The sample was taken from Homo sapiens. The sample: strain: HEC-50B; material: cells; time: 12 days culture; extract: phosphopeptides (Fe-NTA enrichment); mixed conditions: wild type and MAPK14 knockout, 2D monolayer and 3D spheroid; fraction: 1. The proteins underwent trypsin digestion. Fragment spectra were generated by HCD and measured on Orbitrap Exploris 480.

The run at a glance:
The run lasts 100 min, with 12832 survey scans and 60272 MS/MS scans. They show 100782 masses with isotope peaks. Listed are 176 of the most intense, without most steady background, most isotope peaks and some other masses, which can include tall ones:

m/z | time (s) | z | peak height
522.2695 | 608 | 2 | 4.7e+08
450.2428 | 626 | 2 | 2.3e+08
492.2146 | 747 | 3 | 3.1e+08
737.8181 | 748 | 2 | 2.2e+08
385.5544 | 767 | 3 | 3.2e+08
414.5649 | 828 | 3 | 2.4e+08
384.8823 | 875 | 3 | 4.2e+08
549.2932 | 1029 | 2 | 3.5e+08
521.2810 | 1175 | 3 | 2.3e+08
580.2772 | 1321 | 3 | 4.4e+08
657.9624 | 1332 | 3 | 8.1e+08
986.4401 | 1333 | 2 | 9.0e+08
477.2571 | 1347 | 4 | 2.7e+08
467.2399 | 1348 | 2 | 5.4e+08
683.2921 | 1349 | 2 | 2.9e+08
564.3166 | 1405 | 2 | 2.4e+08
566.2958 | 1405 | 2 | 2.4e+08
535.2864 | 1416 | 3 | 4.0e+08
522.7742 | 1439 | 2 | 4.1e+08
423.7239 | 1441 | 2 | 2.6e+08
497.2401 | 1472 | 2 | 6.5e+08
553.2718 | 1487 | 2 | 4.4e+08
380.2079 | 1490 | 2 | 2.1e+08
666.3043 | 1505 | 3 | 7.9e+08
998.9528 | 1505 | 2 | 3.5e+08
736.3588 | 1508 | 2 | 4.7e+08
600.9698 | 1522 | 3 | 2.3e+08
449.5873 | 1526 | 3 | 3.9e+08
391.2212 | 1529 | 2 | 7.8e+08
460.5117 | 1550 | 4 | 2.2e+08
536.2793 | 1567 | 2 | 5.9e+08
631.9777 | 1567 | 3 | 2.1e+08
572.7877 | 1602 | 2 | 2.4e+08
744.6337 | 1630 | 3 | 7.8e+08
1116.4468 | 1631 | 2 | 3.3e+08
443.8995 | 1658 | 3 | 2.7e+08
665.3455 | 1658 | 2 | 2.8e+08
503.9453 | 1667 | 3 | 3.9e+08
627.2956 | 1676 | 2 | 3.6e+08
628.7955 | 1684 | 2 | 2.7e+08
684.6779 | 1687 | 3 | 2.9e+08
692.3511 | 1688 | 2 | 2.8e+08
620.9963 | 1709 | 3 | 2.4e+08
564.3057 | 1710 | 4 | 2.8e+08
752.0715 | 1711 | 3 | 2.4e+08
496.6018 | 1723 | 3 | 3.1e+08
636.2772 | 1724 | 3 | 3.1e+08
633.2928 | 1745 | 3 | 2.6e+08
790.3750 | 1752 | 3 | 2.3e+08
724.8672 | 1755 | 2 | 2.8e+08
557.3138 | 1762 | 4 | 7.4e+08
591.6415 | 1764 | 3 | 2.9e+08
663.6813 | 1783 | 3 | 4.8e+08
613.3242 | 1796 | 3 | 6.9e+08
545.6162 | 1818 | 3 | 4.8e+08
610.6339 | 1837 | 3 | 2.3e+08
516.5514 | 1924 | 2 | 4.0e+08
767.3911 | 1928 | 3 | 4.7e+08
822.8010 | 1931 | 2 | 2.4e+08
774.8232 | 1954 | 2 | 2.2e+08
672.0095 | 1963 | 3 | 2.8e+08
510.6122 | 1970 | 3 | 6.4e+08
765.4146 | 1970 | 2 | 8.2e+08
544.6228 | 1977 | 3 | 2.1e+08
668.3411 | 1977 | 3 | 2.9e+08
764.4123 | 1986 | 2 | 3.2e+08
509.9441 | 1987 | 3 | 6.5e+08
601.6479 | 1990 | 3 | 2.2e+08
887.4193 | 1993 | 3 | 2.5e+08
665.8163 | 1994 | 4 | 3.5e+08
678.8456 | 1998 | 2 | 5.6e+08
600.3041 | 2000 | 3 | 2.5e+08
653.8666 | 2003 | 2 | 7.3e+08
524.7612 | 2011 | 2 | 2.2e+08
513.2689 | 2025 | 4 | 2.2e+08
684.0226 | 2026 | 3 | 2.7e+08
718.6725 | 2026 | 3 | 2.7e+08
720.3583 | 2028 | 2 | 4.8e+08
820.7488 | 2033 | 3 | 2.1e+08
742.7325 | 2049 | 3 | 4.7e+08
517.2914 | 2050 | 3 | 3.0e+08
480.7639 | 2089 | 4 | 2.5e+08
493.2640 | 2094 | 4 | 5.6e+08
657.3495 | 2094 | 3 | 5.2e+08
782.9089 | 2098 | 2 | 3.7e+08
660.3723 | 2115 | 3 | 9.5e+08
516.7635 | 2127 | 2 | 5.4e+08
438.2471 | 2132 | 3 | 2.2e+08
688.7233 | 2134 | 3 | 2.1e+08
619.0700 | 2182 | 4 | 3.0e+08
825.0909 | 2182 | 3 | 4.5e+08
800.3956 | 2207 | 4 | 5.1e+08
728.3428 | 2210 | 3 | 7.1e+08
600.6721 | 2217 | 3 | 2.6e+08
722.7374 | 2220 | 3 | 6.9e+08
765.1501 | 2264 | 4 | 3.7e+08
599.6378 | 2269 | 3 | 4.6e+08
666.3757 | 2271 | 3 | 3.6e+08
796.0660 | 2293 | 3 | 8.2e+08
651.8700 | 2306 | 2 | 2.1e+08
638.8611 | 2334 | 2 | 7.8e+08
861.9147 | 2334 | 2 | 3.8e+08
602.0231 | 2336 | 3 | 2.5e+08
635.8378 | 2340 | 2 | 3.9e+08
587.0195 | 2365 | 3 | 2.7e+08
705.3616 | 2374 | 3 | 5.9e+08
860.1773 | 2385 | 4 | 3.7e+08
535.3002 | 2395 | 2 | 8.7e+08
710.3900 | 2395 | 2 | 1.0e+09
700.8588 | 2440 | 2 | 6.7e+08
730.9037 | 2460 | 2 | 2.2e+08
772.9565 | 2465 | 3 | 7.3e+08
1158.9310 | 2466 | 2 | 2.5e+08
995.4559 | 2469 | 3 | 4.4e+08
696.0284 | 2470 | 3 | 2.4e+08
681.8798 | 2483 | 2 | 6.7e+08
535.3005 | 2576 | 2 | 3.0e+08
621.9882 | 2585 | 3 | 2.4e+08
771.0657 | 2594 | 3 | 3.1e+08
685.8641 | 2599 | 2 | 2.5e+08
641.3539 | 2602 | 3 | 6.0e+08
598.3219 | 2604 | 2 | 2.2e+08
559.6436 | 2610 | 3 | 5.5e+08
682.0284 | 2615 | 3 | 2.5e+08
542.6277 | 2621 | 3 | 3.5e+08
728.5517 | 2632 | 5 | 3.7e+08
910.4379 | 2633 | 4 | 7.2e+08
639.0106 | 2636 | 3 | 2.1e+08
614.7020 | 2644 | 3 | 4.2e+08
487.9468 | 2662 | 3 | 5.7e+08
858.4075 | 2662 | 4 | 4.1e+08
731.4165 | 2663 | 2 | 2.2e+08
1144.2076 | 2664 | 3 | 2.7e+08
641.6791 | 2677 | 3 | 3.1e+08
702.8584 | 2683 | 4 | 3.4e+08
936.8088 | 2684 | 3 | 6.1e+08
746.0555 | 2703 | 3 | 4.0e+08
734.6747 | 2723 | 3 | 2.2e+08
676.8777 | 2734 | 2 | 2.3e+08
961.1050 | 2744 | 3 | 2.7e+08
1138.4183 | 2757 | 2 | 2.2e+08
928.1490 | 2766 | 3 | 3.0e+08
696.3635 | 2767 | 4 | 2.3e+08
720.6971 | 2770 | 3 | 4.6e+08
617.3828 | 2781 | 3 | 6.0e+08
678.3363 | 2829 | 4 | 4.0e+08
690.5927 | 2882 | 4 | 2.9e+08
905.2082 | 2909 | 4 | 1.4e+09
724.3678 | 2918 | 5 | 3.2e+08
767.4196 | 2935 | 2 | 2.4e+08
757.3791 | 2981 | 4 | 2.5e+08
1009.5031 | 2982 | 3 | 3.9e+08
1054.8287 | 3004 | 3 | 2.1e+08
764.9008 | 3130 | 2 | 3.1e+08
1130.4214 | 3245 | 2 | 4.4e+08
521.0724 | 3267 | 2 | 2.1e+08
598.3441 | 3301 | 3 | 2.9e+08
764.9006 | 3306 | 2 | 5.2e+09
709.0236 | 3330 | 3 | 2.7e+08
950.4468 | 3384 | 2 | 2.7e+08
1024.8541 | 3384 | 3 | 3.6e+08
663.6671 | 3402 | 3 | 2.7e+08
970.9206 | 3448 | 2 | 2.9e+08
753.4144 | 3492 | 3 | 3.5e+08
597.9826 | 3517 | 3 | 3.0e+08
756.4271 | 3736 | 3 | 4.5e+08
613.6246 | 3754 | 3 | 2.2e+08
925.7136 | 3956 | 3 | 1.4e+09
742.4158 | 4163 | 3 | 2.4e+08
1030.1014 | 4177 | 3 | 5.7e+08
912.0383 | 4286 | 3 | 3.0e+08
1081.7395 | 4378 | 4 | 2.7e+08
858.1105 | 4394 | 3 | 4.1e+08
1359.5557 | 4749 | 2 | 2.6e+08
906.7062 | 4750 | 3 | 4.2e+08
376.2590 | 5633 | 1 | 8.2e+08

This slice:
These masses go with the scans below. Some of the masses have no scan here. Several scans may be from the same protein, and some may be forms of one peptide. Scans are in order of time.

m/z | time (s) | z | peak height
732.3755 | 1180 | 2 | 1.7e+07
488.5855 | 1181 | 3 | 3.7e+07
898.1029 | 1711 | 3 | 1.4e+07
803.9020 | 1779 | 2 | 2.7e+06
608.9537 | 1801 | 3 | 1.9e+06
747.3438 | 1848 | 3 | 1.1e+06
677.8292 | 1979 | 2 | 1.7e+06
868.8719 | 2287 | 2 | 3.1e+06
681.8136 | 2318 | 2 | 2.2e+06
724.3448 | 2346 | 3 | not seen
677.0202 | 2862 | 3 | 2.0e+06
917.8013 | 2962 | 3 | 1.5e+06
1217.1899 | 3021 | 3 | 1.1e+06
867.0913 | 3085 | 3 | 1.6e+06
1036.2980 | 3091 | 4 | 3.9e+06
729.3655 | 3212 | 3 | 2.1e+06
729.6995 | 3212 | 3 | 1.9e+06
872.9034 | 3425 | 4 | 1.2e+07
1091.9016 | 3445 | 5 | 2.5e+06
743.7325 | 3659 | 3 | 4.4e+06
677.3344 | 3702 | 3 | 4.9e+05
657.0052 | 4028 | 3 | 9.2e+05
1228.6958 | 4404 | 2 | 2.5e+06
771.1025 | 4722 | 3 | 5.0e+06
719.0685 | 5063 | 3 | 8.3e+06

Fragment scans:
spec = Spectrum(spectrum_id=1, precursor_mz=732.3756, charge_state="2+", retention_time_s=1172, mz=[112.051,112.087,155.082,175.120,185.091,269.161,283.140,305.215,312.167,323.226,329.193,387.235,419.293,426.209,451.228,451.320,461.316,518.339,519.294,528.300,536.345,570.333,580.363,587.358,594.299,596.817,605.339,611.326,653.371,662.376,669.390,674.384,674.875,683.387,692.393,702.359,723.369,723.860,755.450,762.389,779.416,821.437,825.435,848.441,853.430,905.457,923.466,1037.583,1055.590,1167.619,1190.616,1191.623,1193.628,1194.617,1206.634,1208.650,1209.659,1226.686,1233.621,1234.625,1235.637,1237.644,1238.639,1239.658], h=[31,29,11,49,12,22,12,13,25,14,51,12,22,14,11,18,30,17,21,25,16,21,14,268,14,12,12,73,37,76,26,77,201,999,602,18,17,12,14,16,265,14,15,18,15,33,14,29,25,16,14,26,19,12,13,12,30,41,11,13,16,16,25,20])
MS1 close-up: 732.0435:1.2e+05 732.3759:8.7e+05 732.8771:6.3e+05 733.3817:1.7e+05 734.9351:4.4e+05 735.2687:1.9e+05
Peak annotations: 175.120 -> y1 | 329.193 -> y3 | 611.326 -> y6 | 779.416 -> y8 | 461.316 -> b1 | 518.339 -> b2 | 853.430 -> b5 | 312.167 -> y3-NH3 | 426.209 -> y4-NH3 | 594.299 -> y6-NH3 | 762.389 -> y8-NH3 | 848.441 -> y9-H3PO4 | 905.457 -> y10-H3PO4 | 587.358 -> b3-H3PO4 | 755.450 -> b5-H3PO4 | 1037.583 -> b8-H3PO4 | 519.294 -> b8-H3PO4 2+ | 825.435 -> a5 | 683.387 -> p-H3PO4 2+ | 723.369 -> p-H2O 2+ | 723.860 -> p-NH3 2+ | 155.082 -> int(PG) | 283.140 -> int(PAN) | 451.228 -> int(PAPAN) | 112.087 -> R-NH3 immonium | 305.215 -> whole tag
Leading candidate: [TMTpro]-RGS[Phospho]PAPANPGR (99%)

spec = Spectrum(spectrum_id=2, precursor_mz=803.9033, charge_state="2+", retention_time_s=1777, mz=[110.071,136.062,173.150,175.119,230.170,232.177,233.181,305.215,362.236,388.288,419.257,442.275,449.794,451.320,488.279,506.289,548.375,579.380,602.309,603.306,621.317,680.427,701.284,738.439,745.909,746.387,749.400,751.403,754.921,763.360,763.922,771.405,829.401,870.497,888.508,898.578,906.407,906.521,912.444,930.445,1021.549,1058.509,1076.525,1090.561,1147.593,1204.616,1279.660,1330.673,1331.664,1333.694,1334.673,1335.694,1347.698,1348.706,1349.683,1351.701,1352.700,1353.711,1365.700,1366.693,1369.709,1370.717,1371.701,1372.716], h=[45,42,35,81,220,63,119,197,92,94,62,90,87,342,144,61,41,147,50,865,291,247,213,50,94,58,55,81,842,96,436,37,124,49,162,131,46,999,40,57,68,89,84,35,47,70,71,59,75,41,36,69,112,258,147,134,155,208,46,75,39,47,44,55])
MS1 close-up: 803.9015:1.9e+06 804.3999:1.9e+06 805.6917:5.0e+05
Peak annotations: 175.119 -> y1 | 906.521 -> y8 | 1021.549 -> y9 | 419.257 -> b1 | 701.284 -> b3 | 1090.561 -> y10-H3PO4 | 488.279 -> b2-H3PO4 | 603.306 -> b3-H3PO4 | 754.921 -> p-H3PO4 2+ | 305.215 -> whole tag
Leading candidate: [TMTpro]-NS[Phospho]DPLQPQAPR (30%)

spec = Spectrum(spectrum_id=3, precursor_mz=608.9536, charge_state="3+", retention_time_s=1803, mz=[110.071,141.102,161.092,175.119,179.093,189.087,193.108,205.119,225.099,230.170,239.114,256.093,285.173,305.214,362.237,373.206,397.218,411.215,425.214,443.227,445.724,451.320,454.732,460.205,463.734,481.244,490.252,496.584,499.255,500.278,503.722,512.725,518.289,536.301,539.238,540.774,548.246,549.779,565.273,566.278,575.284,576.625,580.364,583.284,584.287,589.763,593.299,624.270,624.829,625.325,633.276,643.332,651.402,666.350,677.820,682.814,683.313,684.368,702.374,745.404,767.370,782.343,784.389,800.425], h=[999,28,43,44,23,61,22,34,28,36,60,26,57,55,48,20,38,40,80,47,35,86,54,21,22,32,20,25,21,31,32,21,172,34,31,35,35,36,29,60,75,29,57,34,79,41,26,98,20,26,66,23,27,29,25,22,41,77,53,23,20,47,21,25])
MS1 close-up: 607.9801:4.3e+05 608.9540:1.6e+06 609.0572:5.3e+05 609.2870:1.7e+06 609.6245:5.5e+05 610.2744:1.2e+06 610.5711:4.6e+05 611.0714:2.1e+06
Peak annotations: 205.119 -> y2 | 443.227 -> y4 | 362.237 -> b1 | 536.301 -> b3 | 512.725 -> b7 2+ | 548.246 -> b8 2+ | 425.214 -> y4-H2O | 518.289 -> b3-H2O | 702.374 -> b5-H3PO4 | 782.343 -> b5-H2O | 460.205 -> b6-H2O 2+ | 463.734 -> b7-H3PO4 2+ | 503.722 -> b7-H2O 2+ | 499.255 -> b8-H3PO4 2+ | 539.238 -> b8-H2O 2+ | 549.779 -> b9-H3PO4 2+ | 589.763 -> b9-H2O 2+ | 593.299 -> b10-H3PO4 2+ | 633.276 -> b10-H2O 2+ | 682.814 -> b11-H2O 2+ | 161.092 -> int(TS-CO) | 189.087 -> int(TS) | 225.099 -> int(HS) | 239.114 -> int(HT) | 110.071 -> H immonium | 305.214 -> whole tag
Leading candidate: [TMTpro]-GSSPS[Phospho]HSATSVHTSV (45%); else [TMTpro]-GSS[Phospho]PSHSATSVHTSV (30%); else [TMTpro]-GSSPSHS[Phospho]ATSVHTSV (15%); else [TMTpro]-GS[Phospho]SPSHSATSVHTSV (5%)

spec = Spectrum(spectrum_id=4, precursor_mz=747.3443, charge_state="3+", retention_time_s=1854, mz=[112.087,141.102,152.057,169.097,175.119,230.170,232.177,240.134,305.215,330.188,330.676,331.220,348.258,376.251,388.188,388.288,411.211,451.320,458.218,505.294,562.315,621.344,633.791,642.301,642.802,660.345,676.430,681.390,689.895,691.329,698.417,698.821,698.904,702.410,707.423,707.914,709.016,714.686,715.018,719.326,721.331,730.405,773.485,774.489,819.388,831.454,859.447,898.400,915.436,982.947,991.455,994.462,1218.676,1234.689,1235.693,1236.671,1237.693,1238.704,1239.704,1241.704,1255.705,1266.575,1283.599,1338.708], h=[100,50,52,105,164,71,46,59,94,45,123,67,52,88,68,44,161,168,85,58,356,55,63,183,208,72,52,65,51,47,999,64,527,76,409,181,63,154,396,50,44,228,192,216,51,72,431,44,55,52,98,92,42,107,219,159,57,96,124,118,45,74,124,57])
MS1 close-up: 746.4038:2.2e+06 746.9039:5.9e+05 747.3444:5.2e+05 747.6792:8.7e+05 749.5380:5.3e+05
Peak annotations: 175.119 -> y1 | 331.220 -> y2 | 660.345 -> y5 | 330.676 -> y5 2+ | 388.188 -> y6 2+ | 376.251 -> b1 | 505.294 -> b2 | 562.315 -> b3 | 730.405 -> b5 | 859.447 -> b6 | 458.218 -> y8-H3PO4 2+ | 1283.599 -> y12-H3PO4 | 642.301 -> y12-H3PO4 2+ | 348.258 -> a1 | 702.410 -> a5 | 831.454 -> a6 | 714.686 -> p-H3PO4 3+ | 240.134 -> int(PAA) | 112.087 -> R-NH3 immonium | 305.215 -> whole tag | 642.802 -> y12-H3PO4 2+ 13C
Leading candidate: [TMTpro]-AEGPAEPAAEAS[Phospho]DEAERR (99%)

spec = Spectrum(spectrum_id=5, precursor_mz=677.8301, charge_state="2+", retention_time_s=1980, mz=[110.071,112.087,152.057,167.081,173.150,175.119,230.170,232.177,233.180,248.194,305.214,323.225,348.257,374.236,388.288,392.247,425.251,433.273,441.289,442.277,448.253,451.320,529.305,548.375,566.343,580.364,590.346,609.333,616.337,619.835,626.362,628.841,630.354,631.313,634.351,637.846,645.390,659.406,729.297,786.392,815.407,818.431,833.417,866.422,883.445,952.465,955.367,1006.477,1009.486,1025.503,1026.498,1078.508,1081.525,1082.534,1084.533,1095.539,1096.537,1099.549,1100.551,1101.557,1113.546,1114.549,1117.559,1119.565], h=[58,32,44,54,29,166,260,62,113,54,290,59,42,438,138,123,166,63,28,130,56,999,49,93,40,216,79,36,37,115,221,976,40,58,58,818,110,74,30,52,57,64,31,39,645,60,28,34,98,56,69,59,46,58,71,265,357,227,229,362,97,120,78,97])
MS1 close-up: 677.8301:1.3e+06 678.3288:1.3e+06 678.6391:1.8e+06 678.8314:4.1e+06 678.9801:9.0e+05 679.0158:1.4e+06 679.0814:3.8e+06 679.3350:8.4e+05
Peak annotations: 175.119 -> y1 | 442.277 -> y4 | 529.305 -> y5 | 626.362 -> y6 | 786.392 -> y7 | 883.445 -> y8 | 729.297 -> b3 | 425.251 -> y4-NH3 | 609.333 -> y6-NH3 | 866.422 -> y8-NH3 | 631.313 -> b3-H3PO4 | 815.407 -> b5-H3PO4 | 628.841 -> p-H3PO4 2+ | 112.087 -> R-NH3 immonium | 305.214 -> whole tag
Leading candidate: [TMTpro]-S[Phospho]PC[Carbamidomethyl]PSPGIR (99%)

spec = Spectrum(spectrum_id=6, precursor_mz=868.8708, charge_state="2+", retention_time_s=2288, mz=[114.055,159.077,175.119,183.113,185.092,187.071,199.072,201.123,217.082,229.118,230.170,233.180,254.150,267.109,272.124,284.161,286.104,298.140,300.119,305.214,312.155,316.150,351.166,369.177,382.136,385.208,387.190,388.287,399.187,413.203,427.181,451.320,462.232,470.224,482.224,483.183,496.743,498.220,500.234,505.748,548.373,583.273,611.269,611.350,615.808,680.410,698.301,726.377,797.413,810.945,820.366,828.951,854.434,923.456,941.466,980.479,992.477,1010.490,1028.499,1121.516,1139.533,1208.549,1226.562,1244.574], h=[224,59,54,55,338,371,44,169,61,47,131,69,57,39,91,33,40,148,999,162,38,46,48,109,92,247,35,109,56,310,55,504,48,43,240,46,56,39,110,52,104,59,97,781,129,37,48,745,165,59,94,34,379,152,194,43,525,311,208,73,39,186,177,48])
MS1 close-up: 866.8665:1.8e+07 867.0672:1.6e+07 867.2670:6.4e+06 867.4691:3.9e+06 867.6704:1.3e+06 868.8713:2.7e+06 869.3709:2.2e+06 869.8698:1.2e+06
Peak annotations: 451.320 -> y1 | 611.350 -> y2 | 726.377 -> y3 | 797.413 -> y4 | 854.434 -> y5 | 941.466 -> y6 | 114.055 -> b1 | 185.092 -> b2 | 300.119 -> b3 | 413.203 -> b4 | 500.234 -> b5 | 923.456 -> y6-H2O | 462.232 -> y6-H2O 2+ | 1010.490 -> y7-H3PO4 | 505.748 -> y7-H3PO4 2+ | 1139.533 -> y8-H3PO4 | 1226.562 -> y9-H3PO4 | 482.224 -> b5-H2O | 611.269 -> b6-H2O | 698.301 -> b7-H3PO4 | 272.124 -> a3 | 385.208 -> a4 | 159.077 -> int(AD-CO) | 183.113 -> int(IS-H2O) | 187.071 -> int(AD) | 199.072 -> int(SE-H2O) | 201.123 -> int(IS) | 217.082 -> int(SE) | 229.118 -> int(DI) | 298.140 -> int(DIS-H2O) | 316.150 -> int(DIS) | 387.190 -> int(ADIS) | 305.214 -> whole tag
Leading candidate: [Acetyl]-AADISES[Phospho]SGADC[Carbamidomethyl]K[TMTpro] (40%); else [Acetyl]-AADIS[Phospho]ESSGADC[Carbamidomethyl]K[TMTpro] (35%); else [Acetyl]-AADISESS[Phospho]GADC[Carbamidomethyl]K[TMTpro] (20%)

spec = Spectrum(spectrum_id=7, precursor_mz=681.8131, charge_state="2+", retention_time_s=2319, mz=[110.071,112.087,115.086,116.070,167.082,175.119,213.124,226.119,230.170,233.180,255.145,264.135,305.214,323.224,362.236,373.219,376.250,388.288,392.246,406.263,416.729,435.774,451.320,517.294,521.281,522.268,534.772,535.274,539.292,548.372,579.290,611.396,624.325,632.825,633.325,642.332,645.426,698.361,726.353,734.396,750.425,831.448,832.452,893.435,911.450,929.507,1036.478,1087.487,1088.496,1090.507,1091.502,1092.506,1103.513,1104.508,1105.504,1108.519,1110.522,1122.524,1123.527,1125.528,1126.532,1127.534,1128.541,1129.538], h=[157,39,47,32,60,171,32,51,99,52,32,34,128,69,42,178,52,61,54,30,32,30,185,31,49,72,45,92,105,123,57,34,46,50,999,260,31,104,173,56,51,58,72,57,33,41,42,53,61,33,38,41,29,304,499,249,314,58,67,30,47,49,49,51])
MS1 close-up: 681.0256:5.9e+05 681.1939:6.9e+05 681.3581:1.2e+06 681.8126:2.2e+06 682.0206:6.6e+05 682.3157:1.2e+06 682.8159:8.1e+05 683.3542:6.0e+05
Peak annotations: 175.119 -> y1 | 373.219 -> y3 | 362.236 -> b1 | 522.268 -> b2 | 579.290 -> b3 | 726.353 -> b4 | 539.292 -> y5-H3PO4 | 698.361 -> a4 | 632.825 -> p-H3PO4 2+ | 112.087 -> R-NH3 immonium | 305.214 -> whole tag
Leading candidate: [TMTpro]-GC[Carbamidomethyl]GFPS[Phospho]PTR (90%)

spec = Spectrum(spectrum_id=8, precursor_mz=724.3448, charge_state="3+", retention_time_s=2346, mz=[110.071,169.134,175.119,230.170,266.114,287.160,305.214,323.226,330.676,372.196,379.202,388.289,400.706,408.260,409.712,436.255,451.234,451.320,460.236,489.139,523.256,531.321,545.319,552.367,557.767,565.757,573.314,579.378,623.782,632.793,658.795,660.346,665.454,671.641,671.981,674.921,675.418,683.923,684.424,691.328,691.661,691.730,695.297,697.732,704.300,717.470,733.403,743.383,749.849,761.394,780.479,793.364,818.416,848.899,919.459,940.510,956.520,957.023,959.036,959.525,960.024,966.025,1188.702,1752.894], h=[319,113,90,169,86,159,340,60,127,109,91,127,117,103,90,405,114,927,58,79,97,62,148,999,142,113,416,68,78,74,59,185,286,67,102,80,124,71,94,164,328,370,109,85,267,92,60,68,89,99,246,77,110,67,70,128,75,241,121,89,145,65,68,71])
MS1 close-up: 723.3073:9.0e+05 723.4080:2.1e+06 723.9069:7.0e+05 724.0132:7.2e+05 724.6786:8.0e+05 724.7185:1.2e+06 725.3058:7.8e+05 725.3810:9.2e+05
Peak annotations: 451.320 -> y1 | 552.367 -> y2 | 665.454 -> y3 | 780.479 -> y4 | 940.510 -> y5 | 436.255 -> b1 | 573.314 -> b2 | 287.160 -> b2 2+ | 660.346 -> b3 | 330.676 -> b3 2+ | 761.394 -> b4 | 818.416 -> b5 | 409.712 -> b5 2+ | 919.459 -> b6 | 460.236 -> b6 2+ | 743.383 -> b4-H2O | 372.196 -> b4-H2O 2+ | 400.706 -> b5-H2O 2+ | 451.234 -> b6-H2O 2+ | 523.256 -> b8-H3PO4 2+ | 704.300 -> b11-H3PO4 2+ | 408.260 -> a1 | 545.319 -> a2 | 733.403 -> a4 | 110.071 -> H immonium | 305.214 -> whole tag
Leading candidate: [TMTpro]-MHSTGTGS[Phospho]SC[Carbamidomethyl]DLTK[TMTpro] at M+1 (85%); else [TMTpro]-MHSTGTGSS[Phospho]C[Carbamidomethyl]DLTK[TMTpro] at M+1 (10%)

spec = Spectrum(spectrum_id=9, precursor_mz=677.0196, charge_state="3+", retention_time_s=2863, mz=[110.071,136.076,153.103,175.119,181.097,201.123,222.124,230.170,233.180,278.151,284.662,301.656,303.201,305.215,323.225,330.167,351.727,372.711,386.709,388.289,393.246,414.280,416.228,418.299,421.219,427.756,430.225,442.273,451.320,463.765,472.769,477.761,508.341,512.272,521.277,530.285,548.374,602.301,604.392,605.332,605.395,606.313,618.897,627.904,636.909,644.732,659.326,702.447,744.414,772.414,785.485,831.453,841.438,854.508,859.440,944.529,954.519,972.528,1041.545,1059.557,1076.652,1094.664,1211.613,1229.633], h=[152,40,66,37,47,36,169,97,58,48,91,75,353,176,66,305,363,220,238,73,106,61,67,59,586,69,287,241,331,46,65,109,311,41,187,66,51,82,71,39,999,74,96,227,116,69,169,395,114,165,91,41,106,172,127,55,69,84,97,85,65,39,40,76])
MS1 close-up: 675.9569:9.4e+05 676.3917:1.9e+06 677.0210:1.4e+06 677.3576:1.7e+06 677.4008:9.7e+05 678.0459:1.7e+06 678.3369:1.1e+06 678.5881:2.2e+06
Peak annotations: 451.320 -> y1 | 508.341 -> y2 | 605.395 -> y3 | 303.201 -> y3 2+ | 702.447 -> y4 | 351.727 -> y4 2+ | 442.273 -> b1 | 602.301 -> b2 | 301.656 -> b2 2+ | 659.326 -> b3 | 330.167 -> b3 2+ | 772.414 -> b4 | 386.709 -> b4 2+ | 859.440 -> b5 | 430.225 -> b5 2+ | 972.528 -> b6 | 1059.557 -> b7 | 530.285 -> b7 2+ | 785.485 -> y5-H3PO4 | 393.246 -> y5-H3PO4 2+ | 841.438 -> b5-H2O | 421.219 -> b5-H2O 2+ | 954.519 -> b6-H2O | 477.761 -> b6-H2O 2+ | 1041.545 -> b7-H2O | 521.277 -> b7-H2O 2+ | 1229.633 -> b9-H3PO4 | 414.280 -> a1 | 744.414 -> a4 | 831.453 -> a5 | 944.529 -> a6 | 201.123 -> int(LS) | 110.071 -> H immonium | 305.215 -> whole tag
Leading candidate: [TMTpro]-HC[Carbamidomethyl]GLSLSST[Phospho]PPGK[TMTpro] (85%); else [TMTpro]-HC[Carbamidomethyl]GLSLSS[Phospho]TPPGK[TMTpro] (10%)

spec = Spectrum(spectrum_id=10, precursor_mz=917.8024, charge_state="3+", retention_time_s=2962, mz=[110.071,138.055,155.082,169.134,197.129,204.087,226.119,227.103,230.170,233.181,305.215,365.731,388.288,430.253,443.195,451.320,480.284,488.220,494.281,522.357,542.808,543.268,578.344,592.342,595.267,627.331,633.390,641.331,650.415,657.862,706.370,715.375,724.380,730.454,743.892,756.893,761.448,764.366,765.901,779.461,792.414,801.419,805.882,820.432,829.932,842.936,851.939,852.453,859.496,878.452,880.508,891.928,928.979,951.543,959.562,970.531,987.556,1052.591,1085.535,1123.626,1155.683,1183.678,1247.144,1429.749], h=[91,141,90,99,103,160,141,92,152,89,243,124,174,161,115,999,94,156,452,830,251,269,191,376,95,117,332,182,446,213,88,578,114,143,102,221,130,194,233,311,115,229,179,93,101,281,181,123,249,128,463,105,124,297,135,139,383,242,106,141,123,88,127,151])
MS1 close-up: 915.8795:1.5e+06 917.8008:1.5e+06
Peak annotations: 451.320 -> y1 | 522.357 -> y2 | 650.415 -> y3 | 779.461 -> y4 | 880.508 -> y5 | 951.543 -> y6 | 1052.591 -> y7 | 1123.626 -> y8 | 1085.535 -> b6 | 543.268 -> b6 2+ | 641.331 -> b8 2+ | 764.366 -> b10 2+ | 633.390 -> y3-NH3 | 761.448 -> y4-H2O | 730.454 -> b4-H3PO4 | 365.731 -> b4-H3PO4 2+ | 859.496 -> b5-H3PO4 | 430.253 -> b5-H3PO4 2+ | 987.556 -> b6-H3PO4 | 494.281 -> b6-H3PO4 2+ | 542.808 -> b7-H3PO4 2+ | 1183.678 -> b8-H3PO4 | 592.342 -> b8-H3PO4 2+ | 657.862 -> b9-H3PO4 2+ | 1429.749 -> b10-H3PO4 | 715.375 -> b10-H3PO4 2+ | 765.901 -> b11-H3PO4 2+ | 805.882 -> b11-H2O 2+ | 801.419 -> b12-H3PO4 2+ | 851.939 -> b13-H3PO4 2+ | 891.928 -> b13-H2O 2+ | 169.134 -> int(PV-CO) | 197.129 -> int(PV) | 226.119 -> int(QP) | 443.195 -> int(PVMD) | 305.215 -> whole tag
Leading candidate: [TMTpro]-RSLS[Phospho]EQPVMDTATATEQAK[TMTpro] (75%); else [TMTpro]-RS[Phospho]LSEQPVMDTATATEQAK[TMTpro] (25%)

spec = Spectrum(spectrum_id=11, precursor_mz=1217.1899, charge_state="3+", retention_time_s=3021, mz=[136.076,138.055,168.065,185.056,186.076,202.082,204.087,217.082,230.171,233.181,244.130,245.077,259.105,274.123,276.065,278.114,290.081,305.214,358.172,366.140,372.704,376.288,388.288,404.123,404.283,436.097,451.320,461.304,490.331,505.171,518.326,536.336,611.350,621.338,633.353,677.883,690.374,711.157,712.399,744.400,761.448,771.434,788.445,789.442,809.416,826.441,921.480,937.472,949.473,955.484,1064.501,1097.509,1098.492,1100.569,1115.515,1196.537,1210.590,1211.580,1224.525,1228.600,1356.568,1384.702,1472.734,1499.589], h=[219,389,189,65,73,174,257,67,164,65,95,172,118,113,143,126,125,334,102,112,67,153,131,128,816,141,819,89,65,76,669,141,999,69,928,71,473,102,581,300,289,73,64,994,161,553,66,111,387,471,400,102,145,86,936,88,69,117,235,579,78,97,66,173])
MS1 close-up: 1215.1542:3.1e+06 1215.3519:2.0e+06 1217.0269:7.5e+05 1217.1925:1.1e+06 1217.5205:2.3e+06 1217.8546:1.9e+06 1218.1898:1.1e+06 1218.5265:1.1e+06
Peak annotations: 451.320 -> y1 | 611.350 -> y2 | 712.399 -> y3 | 826.441 -> y4 | 955.484 -> y5 | 1115.515 -> y6 | 1228.600 -> y7 | 404.283 -> b1 | 518.326 -> b2 | 633.353 -> b3 | 690.374 -> b4 | 789.442 -> b5 | 949.473 -> b6 | 1064.501 -> b7 | 1224.525 -> b8 | 1499.589 -> b10 | 809.416 -> y4-NH3 | 937.472 -> y5-H2O | 1097.509 -> y6-H2O | 1098.492 -> y6-NH3 | 1210.590 -> y7-H2O | 1211.580 -> y7-NH3 | 771.434 -> b5-H2O | 376.288 -> a1 | 490.331 -> a2 | 761.448 -> a5 | 921.480 -> a6 | 1196.537 -> a8 | 202.082 -> int(NS) | 217.082 -> int(TD) | 244.130 -> int(SGV) | 245.077 -> int(DE) | 259.105 -> int(NSG) | 274.123 -> int(IC[Carbamidomethyl]) | 276.065 -> int(C[Carbamidomethyl]D) | 278.114 -> int(YN) | 290.081 -> int(C[Carbamidomethyl]E) | 358.172 -> int(NSGV) | 404.123 -> int(C[Carbamidomethyl]EN) | 436.097 -> int(C[Carbamidomethyl]DC[Carbamidomethyl]) | 505.171 -> int(C[Carbamidomethyl]ENT) | 136.076 -> Y immonium | 305.214 -> whole tag
Leading candidate: [TMTpro]-VNDGVC[Carbamidomethyl]DC[Carbamidomethyl]C[Carbamidomethyl]DGTDEYNSGVIC[Carbamidomethyl]ENTC[Carbamidomethyl]K[TMTpro] (99%)

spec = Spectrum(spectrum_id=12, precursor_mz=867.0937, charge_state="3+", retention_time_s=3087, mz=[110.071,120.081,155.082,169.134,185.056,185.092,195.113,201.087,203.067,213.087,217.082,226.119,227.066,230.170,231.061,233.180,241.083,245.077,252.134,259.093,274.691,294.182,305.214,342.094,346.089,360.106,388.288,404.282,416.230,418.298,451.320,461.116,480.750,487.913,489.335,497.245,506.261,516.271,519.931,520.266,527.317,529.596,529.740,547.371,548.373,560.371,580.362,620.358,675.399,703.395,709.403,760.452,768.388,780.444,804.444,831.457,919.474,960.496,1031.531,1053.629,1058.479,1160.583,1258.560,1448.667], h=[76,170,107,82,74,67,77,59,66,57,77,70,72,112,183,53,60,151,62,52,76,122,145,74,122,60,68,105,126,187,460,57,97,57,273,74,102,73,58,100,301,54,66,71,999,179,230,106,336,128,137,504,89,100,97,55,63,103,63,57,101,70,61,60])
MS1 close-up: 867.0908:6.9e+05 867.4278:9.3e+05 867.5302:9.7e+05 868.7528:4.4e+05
Peak annotations: 451.320 -> y1 | 548.373 -> y2 | 274.691 -> y2 2+ | 760.452 -> y4 | 1053.629 -> y7 | 527.317 -> y7 2+ | 404.282 -> b1 | 620.358 -> b3 | 1058.479 -> b6 | 1258.560 -> b8 | 703.395 -> b4-H3PO4 | 831.457 -> b5-H3PO4 | 960.496 -> b6-H3PO4 | 1031.531 -> b7-H3PO4 | 1160.583 -> b8-H3PO4 | 1448.667 -> b11-H3PO4 | 226.119 -> int(AGP) | 252.134 -> int(GPP) | 294.182 -> int(PPV) | 506.261 -> int(PPVPD) | 305.214 -> whole tag
Leading candidate: [TMTpro]-VTDT[Phospho]QEAEC[Carbamidomethyl]AGPPVPDPK[TMTpro] (98%)

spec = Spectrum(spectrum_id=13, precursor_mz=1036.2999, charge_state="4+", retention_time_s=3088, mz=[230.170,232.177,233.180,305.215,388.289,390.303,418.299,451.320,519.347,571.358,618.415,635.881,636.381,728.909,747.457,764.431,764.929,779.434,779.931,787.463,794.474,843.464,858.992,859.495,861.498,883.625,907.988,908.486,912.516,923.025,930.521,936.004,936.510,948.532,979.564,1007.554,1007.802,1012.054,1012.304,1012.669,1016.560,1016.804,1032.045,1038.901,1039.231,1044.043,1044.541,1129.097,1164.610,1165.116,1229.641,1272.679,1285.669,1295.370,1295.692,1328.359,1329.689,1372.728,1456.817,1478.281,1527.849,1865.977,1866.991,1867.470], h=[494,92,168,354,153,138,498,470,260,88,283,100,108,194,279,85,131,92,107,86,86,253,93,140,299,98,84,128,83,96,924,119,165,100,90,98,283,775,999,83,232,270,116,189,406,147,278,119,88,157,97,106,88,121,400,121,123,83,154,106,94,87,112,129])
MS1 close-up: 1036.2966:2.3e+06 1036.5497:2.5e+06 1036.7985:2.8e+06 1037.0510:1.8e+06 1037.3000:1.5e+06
Peak annotations: 451.320 -> y1 | 883.625 -> y2 | 1012.669 -> y3 | 571.358 -> y4 2+ | 635.881 -> y5 2+ | 1456.817 -> y7 | 728.909 -> y7 2+ | 1527.849 -> y8 | 764.431 -> y8 2+ | 936.004 -> y12 2+ | 1044.043 -> y14 2+ | 1129.097 -> y16 2+ | 1164.610 -> y17 2+ | 1038.901 -> y21 3+ | 418.299 -> b1 | 519.347 -> b2 | 618.415 -> b3 | 747.457 -> b4 | 861.498 -> b5 | 779.434 -> b8 2+ | 843.464 -> b9 2+ | 907.988 -> b10 2+ | 1165.116 -> b16 2+ | 930.521 -> b6-H3PO4 | 794.474 -> b9-H3PO4 2+ | 858.992 -> b10-H3PO4 2+ | 923.025 -> b12-H3PO4 2+ | 979.564 -> b13-H3PO4 2+ | 390.303 -> a1 | 1032.045 -> p-NH3 4+ | 787.463 -> int(PK[TMTpro]QE) | 305.215 -> whole tag | 636.381 -> y5 2+ 13C | 764.929 -> y8 2+ 13C | 779.931 -> b8 2+ 13C | 859.495 -> b10-H3PO4 2+ 13C | 908.486 -> b10 2+ 13C | 936.510 -> y12 2+ 13C | 1039.231 -> y21 3+ 13C | 1044.541 -> y14 2+ 13C
Leading candidate: [TMTpro]-LTVENS[Phospho]PK[TMTpro]QEAGISEGQGTAGEEEEK[TMTpro]K[TMTpro] (99%)

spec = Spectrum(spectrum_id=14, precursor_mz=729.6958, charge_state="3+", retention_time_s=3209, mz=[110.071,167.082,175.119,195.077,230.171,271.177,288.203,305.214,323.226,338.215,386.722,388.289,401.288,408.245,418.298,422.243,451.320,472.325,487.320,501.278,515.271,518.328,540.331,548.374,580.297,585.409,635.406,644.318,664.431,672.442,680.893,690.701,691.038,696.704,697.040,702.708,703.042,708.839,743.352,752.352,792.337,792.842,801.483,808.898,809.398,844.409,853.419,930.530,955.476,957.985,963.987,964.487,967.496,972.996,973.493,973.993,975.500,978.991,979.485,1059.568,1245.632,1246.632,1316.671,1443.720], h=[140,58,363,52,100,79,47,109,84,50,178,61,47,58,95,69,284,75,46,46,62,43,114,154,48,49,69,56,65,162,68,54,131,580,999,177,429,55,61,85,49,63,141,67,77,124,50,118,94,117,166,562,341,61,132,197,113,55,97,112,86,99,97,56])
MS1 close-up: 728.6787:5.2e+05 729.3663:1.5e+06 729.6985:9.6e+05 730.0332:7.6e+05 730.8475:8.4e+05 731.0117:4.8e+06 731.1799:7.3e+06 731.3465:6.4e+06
Peak annotations: 175.119 -> y1 | 288.203 -> y2 | 401.288 -> y3 | 472.325 -> y4 | 585.409 -> y5 | 672.442 -> y6 | 801.483 -> y7 | 930.530 -> y8 | 1059.568 -> y9 | 1245.632 -> y11 | 1316.671 -> y12 | 271.177 -> y2-NH3 | 386.722 -> b5-H3PO4 2+ | 422.243 -> b6-H3PO4 2+ | 515.271 -> b8-H3PO4 2+ | 644.318 -> b10-H3PO4 2+ | 708.839 -> b11-H3PO4 2+ | 752.352 -> b12-H3PO4 2+ | 792.337 -> b12-H2O 2+ | 808.898 -> b13-H3PO4 2+ | 844.409 -> b14-H3PO4 2+ | 696.704 -> p-H3PO4 3+ | 305.214 -> whole tag | 697.040 -> p-H3PO4 3+ 13C | 792.842 -> b12-H2O 2+ 13C | 809.398 -> b13-H3PO4 2+ 13C | 1246.632 -> y11 13C
Leading candidate: [TMTpro]-QGRGS[Phospho]AGEEEESLAILR at M+1 (99%)

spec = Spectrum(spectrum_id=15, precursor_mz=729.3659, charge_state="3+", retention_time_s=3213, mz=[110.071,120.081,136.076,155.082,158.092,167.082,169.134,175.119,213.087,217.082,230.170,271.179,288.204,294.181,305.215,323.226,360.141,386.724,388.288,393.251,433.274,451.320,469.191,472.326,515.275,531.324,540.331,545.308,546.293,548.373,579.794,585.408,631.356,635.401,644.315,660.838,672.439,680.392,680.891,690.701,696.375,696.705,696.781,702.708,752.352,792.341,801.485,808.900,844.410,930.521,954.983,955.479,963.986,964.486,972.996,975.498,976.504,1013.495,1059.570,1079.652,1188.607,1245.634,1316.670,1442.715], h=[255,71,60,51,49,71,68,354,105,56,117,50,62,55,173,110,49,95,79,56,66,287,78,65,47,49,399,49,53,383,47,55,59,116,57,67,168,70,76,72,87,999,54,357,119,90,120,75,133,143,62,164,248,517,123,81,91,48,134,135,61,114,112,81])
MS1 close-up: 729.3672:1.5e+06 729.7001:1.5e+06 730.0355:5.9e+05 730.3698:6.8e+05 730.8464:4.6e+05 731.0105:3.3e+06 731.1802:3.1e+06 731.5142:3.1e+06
Peak annotations: 175.119 -> y1 | 288.204 -> y2 | 472.326 -> y4 | 585.408 -> y5 | 672.439 -> y6 | 801.485 -> y7 | 930.521 -> y8 | 1059.570 -> y9 | 1188.607 -> y10 | 1245.634 -> y11 | 1316.670 -> y12 | 433.274 -> b1 | 158.092 -> y1-NH3 | 271.179 -> y2-NH3 | 1442.715 -> y14-H3PO4 | 386.724 -> b5-H3PO4 2+ | 515.275 -> b8-H3PO4 2+ | 579.794 -> b9-H3PO4 2+ | 644.315 -> b10-H3PO4 2+ | 752.352 -> b12-H3PO4 2+ | 792.341 -> b12-H2O 2+ | 808.900 -> b13-H3PO4 2+ | 844.410 -> b14-H3PO4 2+ | 696.705 -> p-H3PO4 3+ | 305.215 -> whole tag
Leading candidate: [TMTpro]-QGRGS[Phospho]AGEEEESLAILR (99%)

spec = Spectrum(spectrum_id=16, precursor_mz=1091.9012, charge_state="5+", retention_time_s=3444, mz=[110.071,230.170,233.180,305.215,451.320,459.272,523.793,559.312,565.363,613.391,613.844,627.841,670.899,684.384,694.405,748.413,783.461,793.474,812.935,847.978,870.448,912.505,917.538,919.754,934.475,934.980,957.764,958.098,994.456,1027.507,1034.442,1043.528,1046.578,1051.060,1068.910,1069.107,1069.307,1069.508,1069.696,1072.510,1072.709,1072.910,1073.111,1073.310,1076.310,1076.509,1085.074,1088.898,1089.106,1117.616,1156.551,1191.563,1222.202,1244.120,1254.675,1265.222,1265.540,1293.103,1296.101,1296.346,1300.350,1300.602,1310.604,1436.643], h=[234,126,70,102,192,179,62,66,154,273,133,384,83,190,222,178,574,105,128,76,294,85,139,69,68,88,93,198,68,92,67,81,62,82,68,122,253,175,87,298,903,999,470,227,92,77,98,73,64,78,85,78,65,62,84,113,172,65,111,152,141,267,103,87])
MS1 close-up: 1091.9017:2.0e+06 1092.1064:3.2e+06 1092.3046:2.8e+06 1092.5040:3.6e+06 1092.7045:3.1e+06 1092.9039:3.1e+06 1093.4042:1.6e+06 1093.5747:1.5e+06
Peak annotations: 451.320 -> y1 | 565.363 -> y2 | 694.405 -> y3 | 793.474 -> y4 | 613.391 -> y5 2+ | 670.899 -> y6 2+ | 783.461 -> y9 2+ | 847.978 -> y10 2+ | 912.505 -> y11 2+ | 1293.103 -> y17 2+ | 917.538 -> b5 | 459.272 -> b5 2+ | 1046.578 -> b6 | 523.793 -> b6 2+ | 1117.616 -> b7 | 559.312 -> b7 2+ | 1254.675 -> b8 | 627.841 -> b8 2+ | 684.384 -> b9 2+ | 748.413 -> b10 2+ | 812.935 -> b11 2+ | 870.448 -> b12 2+ | 934.475 -> b13 2+ | 1027.507 -> b15 2+ | 1156.551 -> b17 2+ | 957.764 -> b21 3+ | 1085.074 -> y14-H3PO4 2+ | 1244.120 -> y17-H3PO4 2+ | 110.071 -> H immonium | 305.215 -> whole tag | 934.980 -> b13 2+ 13C | 958.098 -> b21 3+ 13C
Leading candidate: [TMTpro]-LLRDDEAHLQEDQGEEEC[Carbamidomethyl]FHDC[Carbamidomethyl]SAS[Phospho]FEEEPGADK[TMTpro]VENK[TMTpro] (70%); else [TMTpro]-LLRDDEAHLQEDQGEEEC[Carbamidomethyl]FHDC[Carbamidomethyl]S[Phospho]ASFEEEPGADK[TMTpro]VENK[TMTpro] (30%)

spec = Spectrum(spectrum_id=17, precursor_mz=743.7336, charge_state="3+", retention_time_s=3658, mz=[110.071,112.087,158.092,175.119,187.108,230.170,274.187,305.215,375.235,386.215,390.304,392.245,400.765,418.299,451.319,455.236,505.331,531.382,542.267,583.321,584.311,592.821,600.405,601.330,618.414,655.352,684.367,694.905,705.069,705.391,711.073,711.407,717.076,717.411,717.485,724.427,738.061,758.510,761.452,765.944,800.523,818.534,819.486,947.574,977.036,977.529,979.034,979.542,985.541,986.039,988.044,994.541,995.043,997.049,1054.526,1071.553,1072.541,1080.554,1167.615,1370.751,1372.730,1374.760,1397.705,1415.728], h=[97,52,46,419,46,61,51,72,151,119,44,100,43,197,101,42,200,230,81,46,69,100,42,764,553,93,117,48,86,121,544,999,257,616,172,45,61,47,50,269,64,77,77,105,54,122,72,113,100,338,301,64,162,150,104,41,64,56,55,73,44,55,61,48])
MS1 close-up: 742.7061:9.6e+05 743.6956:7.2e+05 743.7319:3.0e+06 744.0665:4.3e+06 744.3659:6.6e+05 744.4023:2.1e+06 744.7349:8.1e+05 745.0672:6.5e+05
Peak annotations: 175.119 -> y1 | 274.187 -> y2 | 375.235 -> y3 | 601.330 -> y5 | 392.245 -> b1 | 505.331 -> b2 | 618.414 -> b3 | 717.485 -> b4 | 818.534 -> b5 | 947.574 -> b6 | 724.427 -> b11 2+ | 158.092 -> y1-NH3 | 583.321 -> y5-H2O | 684.367 -> y6-H3PO4 | 1071.553 -> y10-H3PO4 | 592.821 -> y11-H3PO4 2+ | 600.405 -> b3-H2O | 800.523 -> b5-H2O | 765.944 -> b12-H3PO4 2+ | 711.073 -> p-H3PO4 3+ | 738.061 -> p-NH3 3+ | 112.087 -> R-NH3 immonium | 305.215 -> whole tag | 711.407 -> p-H3PO4 3+ 13C
Leading candidate: [TMTpro]-SLLVTELGSSRT[Phospho]PETVR (98%)

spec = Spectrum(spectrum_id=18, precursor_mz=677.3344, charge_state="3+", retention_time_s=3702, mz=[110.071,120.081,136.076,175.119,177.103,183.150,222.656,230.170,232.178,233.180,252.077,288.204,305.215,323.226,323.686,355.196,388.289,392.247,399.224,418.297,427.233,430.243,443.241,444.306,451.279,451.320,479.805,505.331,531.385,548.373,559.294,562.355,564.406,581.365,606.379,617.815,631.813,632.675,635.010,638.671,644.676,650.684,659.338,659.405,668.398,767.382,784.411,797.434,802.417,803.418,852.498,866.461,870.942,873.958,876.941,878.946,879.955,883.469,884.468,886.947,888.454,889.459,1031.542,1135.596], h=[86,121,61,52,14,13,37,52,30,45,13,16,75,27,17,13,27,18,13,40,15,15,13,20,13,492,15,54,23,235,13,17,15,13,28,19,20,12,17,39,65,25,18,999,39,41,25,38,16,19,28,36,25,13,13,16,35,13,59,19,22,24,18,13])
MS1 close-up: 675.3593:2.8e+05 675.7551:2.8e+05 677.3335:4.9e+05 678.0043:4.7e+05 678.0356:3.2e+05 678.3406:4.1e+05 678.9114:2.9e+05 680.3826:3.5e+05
Peak annotations: 175.119 -> y1 | 288.204 -> y2 | 444.306 -> y3 | 222.656 -> y3 2+ | 323.686 -> y5 2+ | 392.247 -> b1 | 505.331 -> b2 | 668.398 -> b3 | 797.434 -> b4 | 884.468 -> b5 | 1031.542 -> b6 | 802.417 -> y7-H3PO4 | 1135.596 -> y10-H3PO4 | 866.461 -> b5-H2O | 644.676 -> p-H3PO4 3+ | 120.081 -> F immonium | 136.076 -> Y immonium | 305.215 -> whole tag
Leading candidate: [TMTpro]-SLYESFVSS[Phospho]SDRLR (55%); else [TMTpro]-SLYESFVS[Phospho]SSDRLR (30%); else [TMTpro]-SLYESFVSSS[Phospho]DRLR (15%)

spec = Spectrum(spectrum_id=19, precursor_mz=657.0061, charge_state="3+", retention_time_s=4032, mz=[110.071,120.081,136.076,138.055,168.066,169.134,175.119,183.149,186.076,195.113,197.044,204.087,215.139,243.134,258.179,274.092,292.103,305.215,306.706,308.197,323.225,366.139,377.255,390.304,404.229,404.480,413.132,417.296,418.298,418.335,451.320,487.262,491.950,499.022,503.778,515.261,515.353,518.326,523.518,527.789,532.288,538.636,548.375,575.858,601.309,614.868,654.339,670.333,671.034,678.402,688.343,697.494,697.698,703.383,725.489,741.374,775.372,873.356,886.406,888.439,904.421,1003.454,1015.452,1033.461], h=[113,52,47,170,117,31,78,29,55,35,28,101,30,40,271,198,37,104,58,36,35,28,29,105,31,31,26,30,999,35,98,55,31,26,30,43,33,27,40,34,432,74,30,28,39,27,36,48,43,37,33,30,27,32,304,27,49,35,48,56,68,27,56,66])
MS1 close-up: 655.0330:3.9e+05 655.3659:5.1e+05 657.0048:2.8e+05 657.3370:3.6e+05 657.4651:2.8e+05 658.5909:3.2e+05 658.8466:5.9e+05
Peak annotations: 175.119 -> y1 | 532.288 -> y4 | 873.356 -> y7 | 418.298 -> b1 | 515.353 -> b2 | 725.489 -> b4 | 515.261 -> y4-NH3 | 601.309 -> y5-H3PO4 | 688.343 -> y6-H3PO4 | 775.372 -> y7-H3PO4 | 904.421 -> y8-H3PO4 | 1033.461 -> y9-H3PO4 | 390.304 -> a1 | 697.494 -> a4 | 195.113 -> int(PP) | 215.139 -> int(IE-CO) | 243.134 -> int(IE) | 308.197 -> int(PPI) | 136.076 -> Y immonium | 305.215 -> whole tag
Leading candidate: [TMTpro]-IPPIIEESSS[Phospho]PPYR (85%); else [TMTpro]-IPPIIEESS[Phospho]SPPYR (5%)

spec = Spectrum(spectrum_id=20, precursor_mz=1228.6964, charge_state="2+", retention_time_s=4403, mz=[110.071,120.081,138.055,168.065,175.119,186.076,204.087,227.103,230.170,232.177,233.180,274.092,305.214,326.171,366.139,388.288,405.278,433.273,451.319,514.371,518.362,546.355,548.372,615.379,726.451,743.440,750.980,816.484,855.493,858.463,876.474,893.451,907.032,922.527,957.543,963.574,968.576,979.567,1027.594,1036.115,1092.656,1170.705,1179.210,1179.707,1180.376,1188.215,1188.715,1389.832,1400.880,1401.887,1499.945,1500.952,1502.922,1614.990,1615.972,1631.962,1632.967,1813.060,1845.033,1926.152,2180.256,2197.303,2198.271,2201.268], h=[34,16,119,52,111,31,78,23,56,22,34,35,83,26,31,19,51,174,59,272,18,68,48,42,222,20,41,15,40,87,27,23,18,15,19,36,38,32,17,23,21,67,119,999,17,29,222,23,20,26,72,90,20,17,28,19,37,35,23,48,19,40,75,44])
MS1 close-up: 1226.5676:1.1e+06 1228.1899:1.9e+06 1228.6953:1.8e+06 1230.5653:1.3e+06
Peak annotations: 175.119 -> y1 | 514.371 -> y4 | 726.451 -> y6 | 855.493 -> y7 | 968.576 -> y8 | 1400.880 -> y9 | 1499.945 -> y10 | 433.273 -> b1 | 546.355 -> b2 | 615.379 -> b3-H3PO4 | 743.440 -> b4-H3PO4 | 858.463 -> b5-H3PO4 | 1389.832 -> b7-H3PO4 | 1502.922 -> b8-H3PO4 | 1631.962 -> b9-H3PO4 | 816.484 -> b9-H3PO4 2+ | 922.527 -> b11-H3PO4 2+ | 405.278 -> a1 | 518.362 -> a2 | 1179.210 -> p-H3PO4 2+ | 326.171 -> int(PDI) | 305.214 -> whole tag | 1179.707 -> p-H3PO4 2+ 13C | 1401.887 -> y9 13C | 1500.952 -> y10 13C | 1632.967 -> b9-H3PO4 13C
Leading candidate: [TMTpro]-QIS[Phospho]QDVK[TMTpro]LEPDILLR at M+1 (99%)

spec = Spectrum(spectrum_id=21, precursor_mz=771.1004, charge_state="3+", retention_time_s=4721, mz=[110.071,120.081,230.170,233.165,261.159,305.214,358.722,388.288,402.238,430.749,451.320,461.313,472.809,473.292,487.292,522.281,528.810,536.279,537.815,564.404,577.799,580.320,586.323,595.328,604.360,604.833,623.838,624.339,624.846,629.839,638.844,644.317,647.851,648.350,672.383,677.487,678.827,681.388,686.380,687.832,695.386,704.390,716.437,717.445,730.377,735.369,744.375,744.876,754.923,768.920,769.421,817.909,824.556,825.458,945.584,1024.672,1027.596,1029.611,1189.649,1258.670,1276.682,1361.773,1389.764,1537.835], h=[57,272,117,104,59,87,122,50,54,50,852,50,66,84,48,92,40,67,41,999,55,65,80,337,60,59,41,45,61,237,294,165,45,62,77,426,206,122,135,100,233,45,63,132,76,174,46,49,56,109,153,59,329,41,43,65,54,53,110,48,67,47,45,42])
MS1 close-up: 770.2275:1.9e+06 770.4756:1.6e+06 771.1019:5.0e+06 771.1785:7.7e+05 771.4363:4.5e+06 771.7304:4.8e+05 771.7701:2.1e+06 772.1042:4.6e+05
Peak annotations: 451.320 -> y1 | 564.404 -> y2 | 677.487 -> y3 | 824.556 -> y4 | 1024.672 -> y6 | 461.313 -> b1 | 536.279 -> b7 2+ | 644.317 -> b9 2+ | 687.832 -> b10 2+ | 744.375 -> b11 2+ | 817.909 -> b12 2+ | 716.437 -> b4-H3PO4 | 358.722 -> b4-H3PO4 2+ | 402.238 -> b5-H3PO4 2+ | 430.749 -> b6-H3PO4 2+ | 487.292 -> b7-H3PO4 2+ | 537.815 -> b8-H3PO4 2+ | 577.799 -> b8-H2O 2+ | 1189.649 -> b9-H3PO4 | 595.328 -> b9-H3PO4 2+ | 1276.682 -> b10-H3PO4 | 638.844 -> b10-H3PO4 2+ | 678.827 -> b10-H2O 2+ | 1389.764 -> b11-H3PO4 | 695.386 -> b11-H3PO4 2+ | 735.369 -> b11-H2O 2+ | 768.920 -> b12-H3PO4 2+ | 825.458 -> b13-H3PO4 2+ | 233.165 -> int(LF-CO) | 261.159 -> int(LF) | 120.081 -> F immonium | 305.214 -> whole tag | 744.876 -> b11 2+ 13C | 769.421 -> b12-H3PO4 2+ 13C
Leading candidate: [TMTpro]-RVSS[Phospho]SGLTDSLFILK[TMTpro] (75%); else [TMTpro]-RVS[Phospho]SSGLTDSLFILK[TMTpro] (20%)

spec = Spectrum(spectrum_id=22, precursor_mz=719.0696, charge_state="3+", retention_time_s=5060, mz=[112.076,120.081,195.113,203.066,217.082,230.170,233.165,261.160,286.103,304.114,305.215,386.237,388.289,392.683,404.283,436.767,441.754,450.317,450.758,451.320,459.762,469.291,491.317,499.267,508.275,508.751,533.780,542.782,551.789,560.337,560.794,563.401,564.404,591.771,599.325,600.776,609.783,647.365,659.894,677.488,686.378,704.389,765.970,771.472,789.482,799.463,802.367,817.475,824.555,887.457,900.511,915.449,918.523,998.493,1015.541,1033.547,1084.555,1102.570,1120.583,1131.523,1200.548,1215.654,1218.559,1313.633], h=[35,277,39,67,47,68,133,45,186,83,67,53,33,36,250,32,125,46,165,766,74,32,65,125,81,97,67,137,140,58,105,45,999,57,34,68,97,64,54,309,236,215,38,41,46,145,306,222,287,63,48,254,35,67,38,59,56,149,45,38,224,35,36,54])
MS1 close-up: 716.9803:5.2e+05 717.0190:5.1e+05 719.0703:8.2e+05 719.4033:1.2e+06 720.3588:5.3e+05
Peak annotations: 451.320 -> y1 | 564.404 -> y2 | 677.488 -> y3 | 824.555 -> y4 | 404.283 -> b1 | 491.317 -> b2 | 802.367 -> b5 | 915.449 -> b6 | 1131.523 -> b8 | 1218.559 -> b9 | 560.337 -> b3-H3PO4 | 647.365 -> b4-H3PO4 | 704.389 -> b5-H3PO4 | 817.475 -> b6-H3PO4 | 918.523 -> b7-H3PO4 | 998.493 -> b7-H2O | 1033.547 -> b8-H3PO4 | 1120.583 -> b9-H3PO4 | 1200.548 -> b9-H2O | 1313.633 -> b10-H2O | 887.457 -> a6 | 203.066 -> int(DS) | 217.082 -> int(TD) | 233.165 -> int(LF-CO) | 261.160 -> int(LF) | 286.103 -> int(TDS-H2O) | 304.114 -> int(TDS) | 120.081 -> F immonium | 305.215 -> whole tag
Leading candidate: [TMTpro]-VSS[Phospho]SGLTDSLFILK[TMTpro] (70%); else [TMTpro]-VSSS[Phospho]GLTDSLFILK[TMTpro] (25%)

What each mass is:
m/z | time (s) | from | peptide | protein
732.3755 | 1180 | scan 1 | [TMTpro]-RGS[Phospho]PAPANPGR | RPS6KA4
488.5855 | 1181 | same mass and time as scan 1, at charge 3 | [TMTpro]-RGS[Phospho]PAPANPGR | RPS6KA4
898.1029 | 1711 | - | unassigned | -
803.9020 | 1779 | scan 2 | [TMTpro]-NS[Phospho]DPLQPQAPR (only a guess) | ARHGAP31, if the peptide is right
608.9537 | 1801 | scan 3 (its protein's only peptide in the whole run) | [TMTpro]-GSSPS[Phospho]HSATSVHTSV (site uncertain) | MTMR1 (rests on one peptide)
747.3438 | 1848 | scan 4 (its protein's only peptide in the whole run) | [TMTpro]-AEGPAEPAAEAS[Phospho]DEAERR | TMEM132A (rests on one peptide)
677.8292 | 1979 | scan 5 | [TMTpro]-S[Phospho]PC[Carbamidomethyl]PSPGIR | MCF2L
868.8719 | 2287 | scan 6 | [Acetyl]-AADISES[Phospho]SGADC[Carbamidomethyl]K[TMTpro] (site uncertain) | DENR
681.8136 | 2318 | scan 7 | [TMTpro]-GC[Carbamidomethyl]GFPS[Phospho]PTR | ARHGAP31
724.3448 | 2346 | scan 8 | [TMTpro]-MHSTGTGS[Phospho]SC[Carbamidomethyl]DLTK[TMTpro] at M+1 (site uncertain) | ARHGAP31
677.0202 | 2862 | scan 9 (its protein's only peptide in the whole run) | [TMTpro]-HC[Carbamidomethyl]GLSLSST[Phospho]PPGK[TMTpro] (site uncertain) | CENPU (rests on one peptide)
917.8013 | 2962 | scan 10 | [TMTpro]-RSLS[Phospho]EQPVMDTATATEQAK[TMTpro] (site uncertain) | NELFE
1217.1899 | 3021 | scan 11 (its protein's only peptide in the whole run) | [TMTpro]-VNDGVC[Carbamidomethyl]DC[Carbamidomethyl]C[Carbamidomethyl]DGTDEYNSGVIC[Carbamidomethyl]ENTC[Carbamidomethyl]K[TMTpro] | PRKCSH (rests on one peptide)
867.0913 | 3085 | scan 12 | [TMTpro]-VTDT[Phospho]QEAEC[Carbamidomethyl]AGPPVPDPK[TMTpro] | TTC1
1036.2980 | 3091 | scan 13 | [TMTpro]-LTVENS[Phospho]PK[TMTpro]QEAGISEGQGTAGEEEEK[TMTpro]K[TMTpro] | DENR
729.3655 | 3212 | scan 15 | [TMTpro]-QGRGS[Phospho]AGEEEESLAILR | MCF2L
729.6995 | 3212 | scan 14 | [TMTpro]-QGRGS[Phospho]AGEEEESLAILR at M+1 | MCF2L
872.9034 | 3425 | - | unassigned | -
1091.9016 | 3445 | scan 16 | [TMTpro]-LLRDDEAHLQEDQGEEEC[Carbamidomethyl]FHDC[Carbamidomethyl]SAS[Phospho]FEEEPGADK[TMTpro]VENK[TMTpro] (site uncertain) | TTC1
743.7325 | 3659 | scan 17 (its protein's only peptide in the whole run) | [TMTpro]-SLLVTELGSSRT[Phospho]PETVR | IMPA1 (rests on one peptide)
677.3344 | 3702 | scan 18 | [TMTpro]-SLYESFVSS[Phospho]SDRLR (site uncertain) | NELFE
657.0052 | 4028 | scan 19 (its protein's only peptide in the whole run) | [TMTpro]-IPPIIEESSS[Phospho]PPYR (site uncertain) | CNKSR3 (rests on one peptide)
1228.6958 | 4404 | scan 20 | [TMTpro]-QIS[Phospho]QDVK[TMTpro]LEPDILLR at M+1 | AMPD2
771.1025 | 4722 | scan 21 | [TMTpro]-RVSS[Phospho]SGLTDSLFILK[TMTpro] (site uncertain) | DENND1B
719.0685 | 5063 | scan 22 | [TMTpro]-VSS[Phospho]SGLTDSLFILK[TMTpro] (site uncertain) | DENND1B

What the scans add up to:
- Scans 5, 14 and 15: 2 peptides of Guanine nucleotide exchange factor DBS (MCF2L, O15068). These scans cover residues 578-586 and 616-632 of its 1137 residues.
- Scans 6 and 13: 2 peptides of Density-regulated protein (DENR, O43583). These scans cover residues 2-14 and 68-94 of its 198 residues.
- Scans 7 and 8: 2 peptides of Rho GTPase-activating protein 31 (ARHGAP31, Q2M1Z3). These scans cover residues 380-393 and 858-866 of its 1444 residues. Scan 2 may belong here too.
- Scans 10 and 18: 2 peptides of Negative elongation factor E (NELFE, P18615). These scans cover residues 48-66 and 131-144 of its 380 residues.
- Scans 12 and 16: 2 peptides of Tetratricopeptide repeat protein 1 (TTC1, Q99614). These scans cover residues 20-37 and 45-82 of its 292 residues.
- Scans 21 and 22: 2 peptides of DENN domain-containing protein 1B (DENND1B, Q6P3S1). These scans cover residues 650-664 of its 775 residues.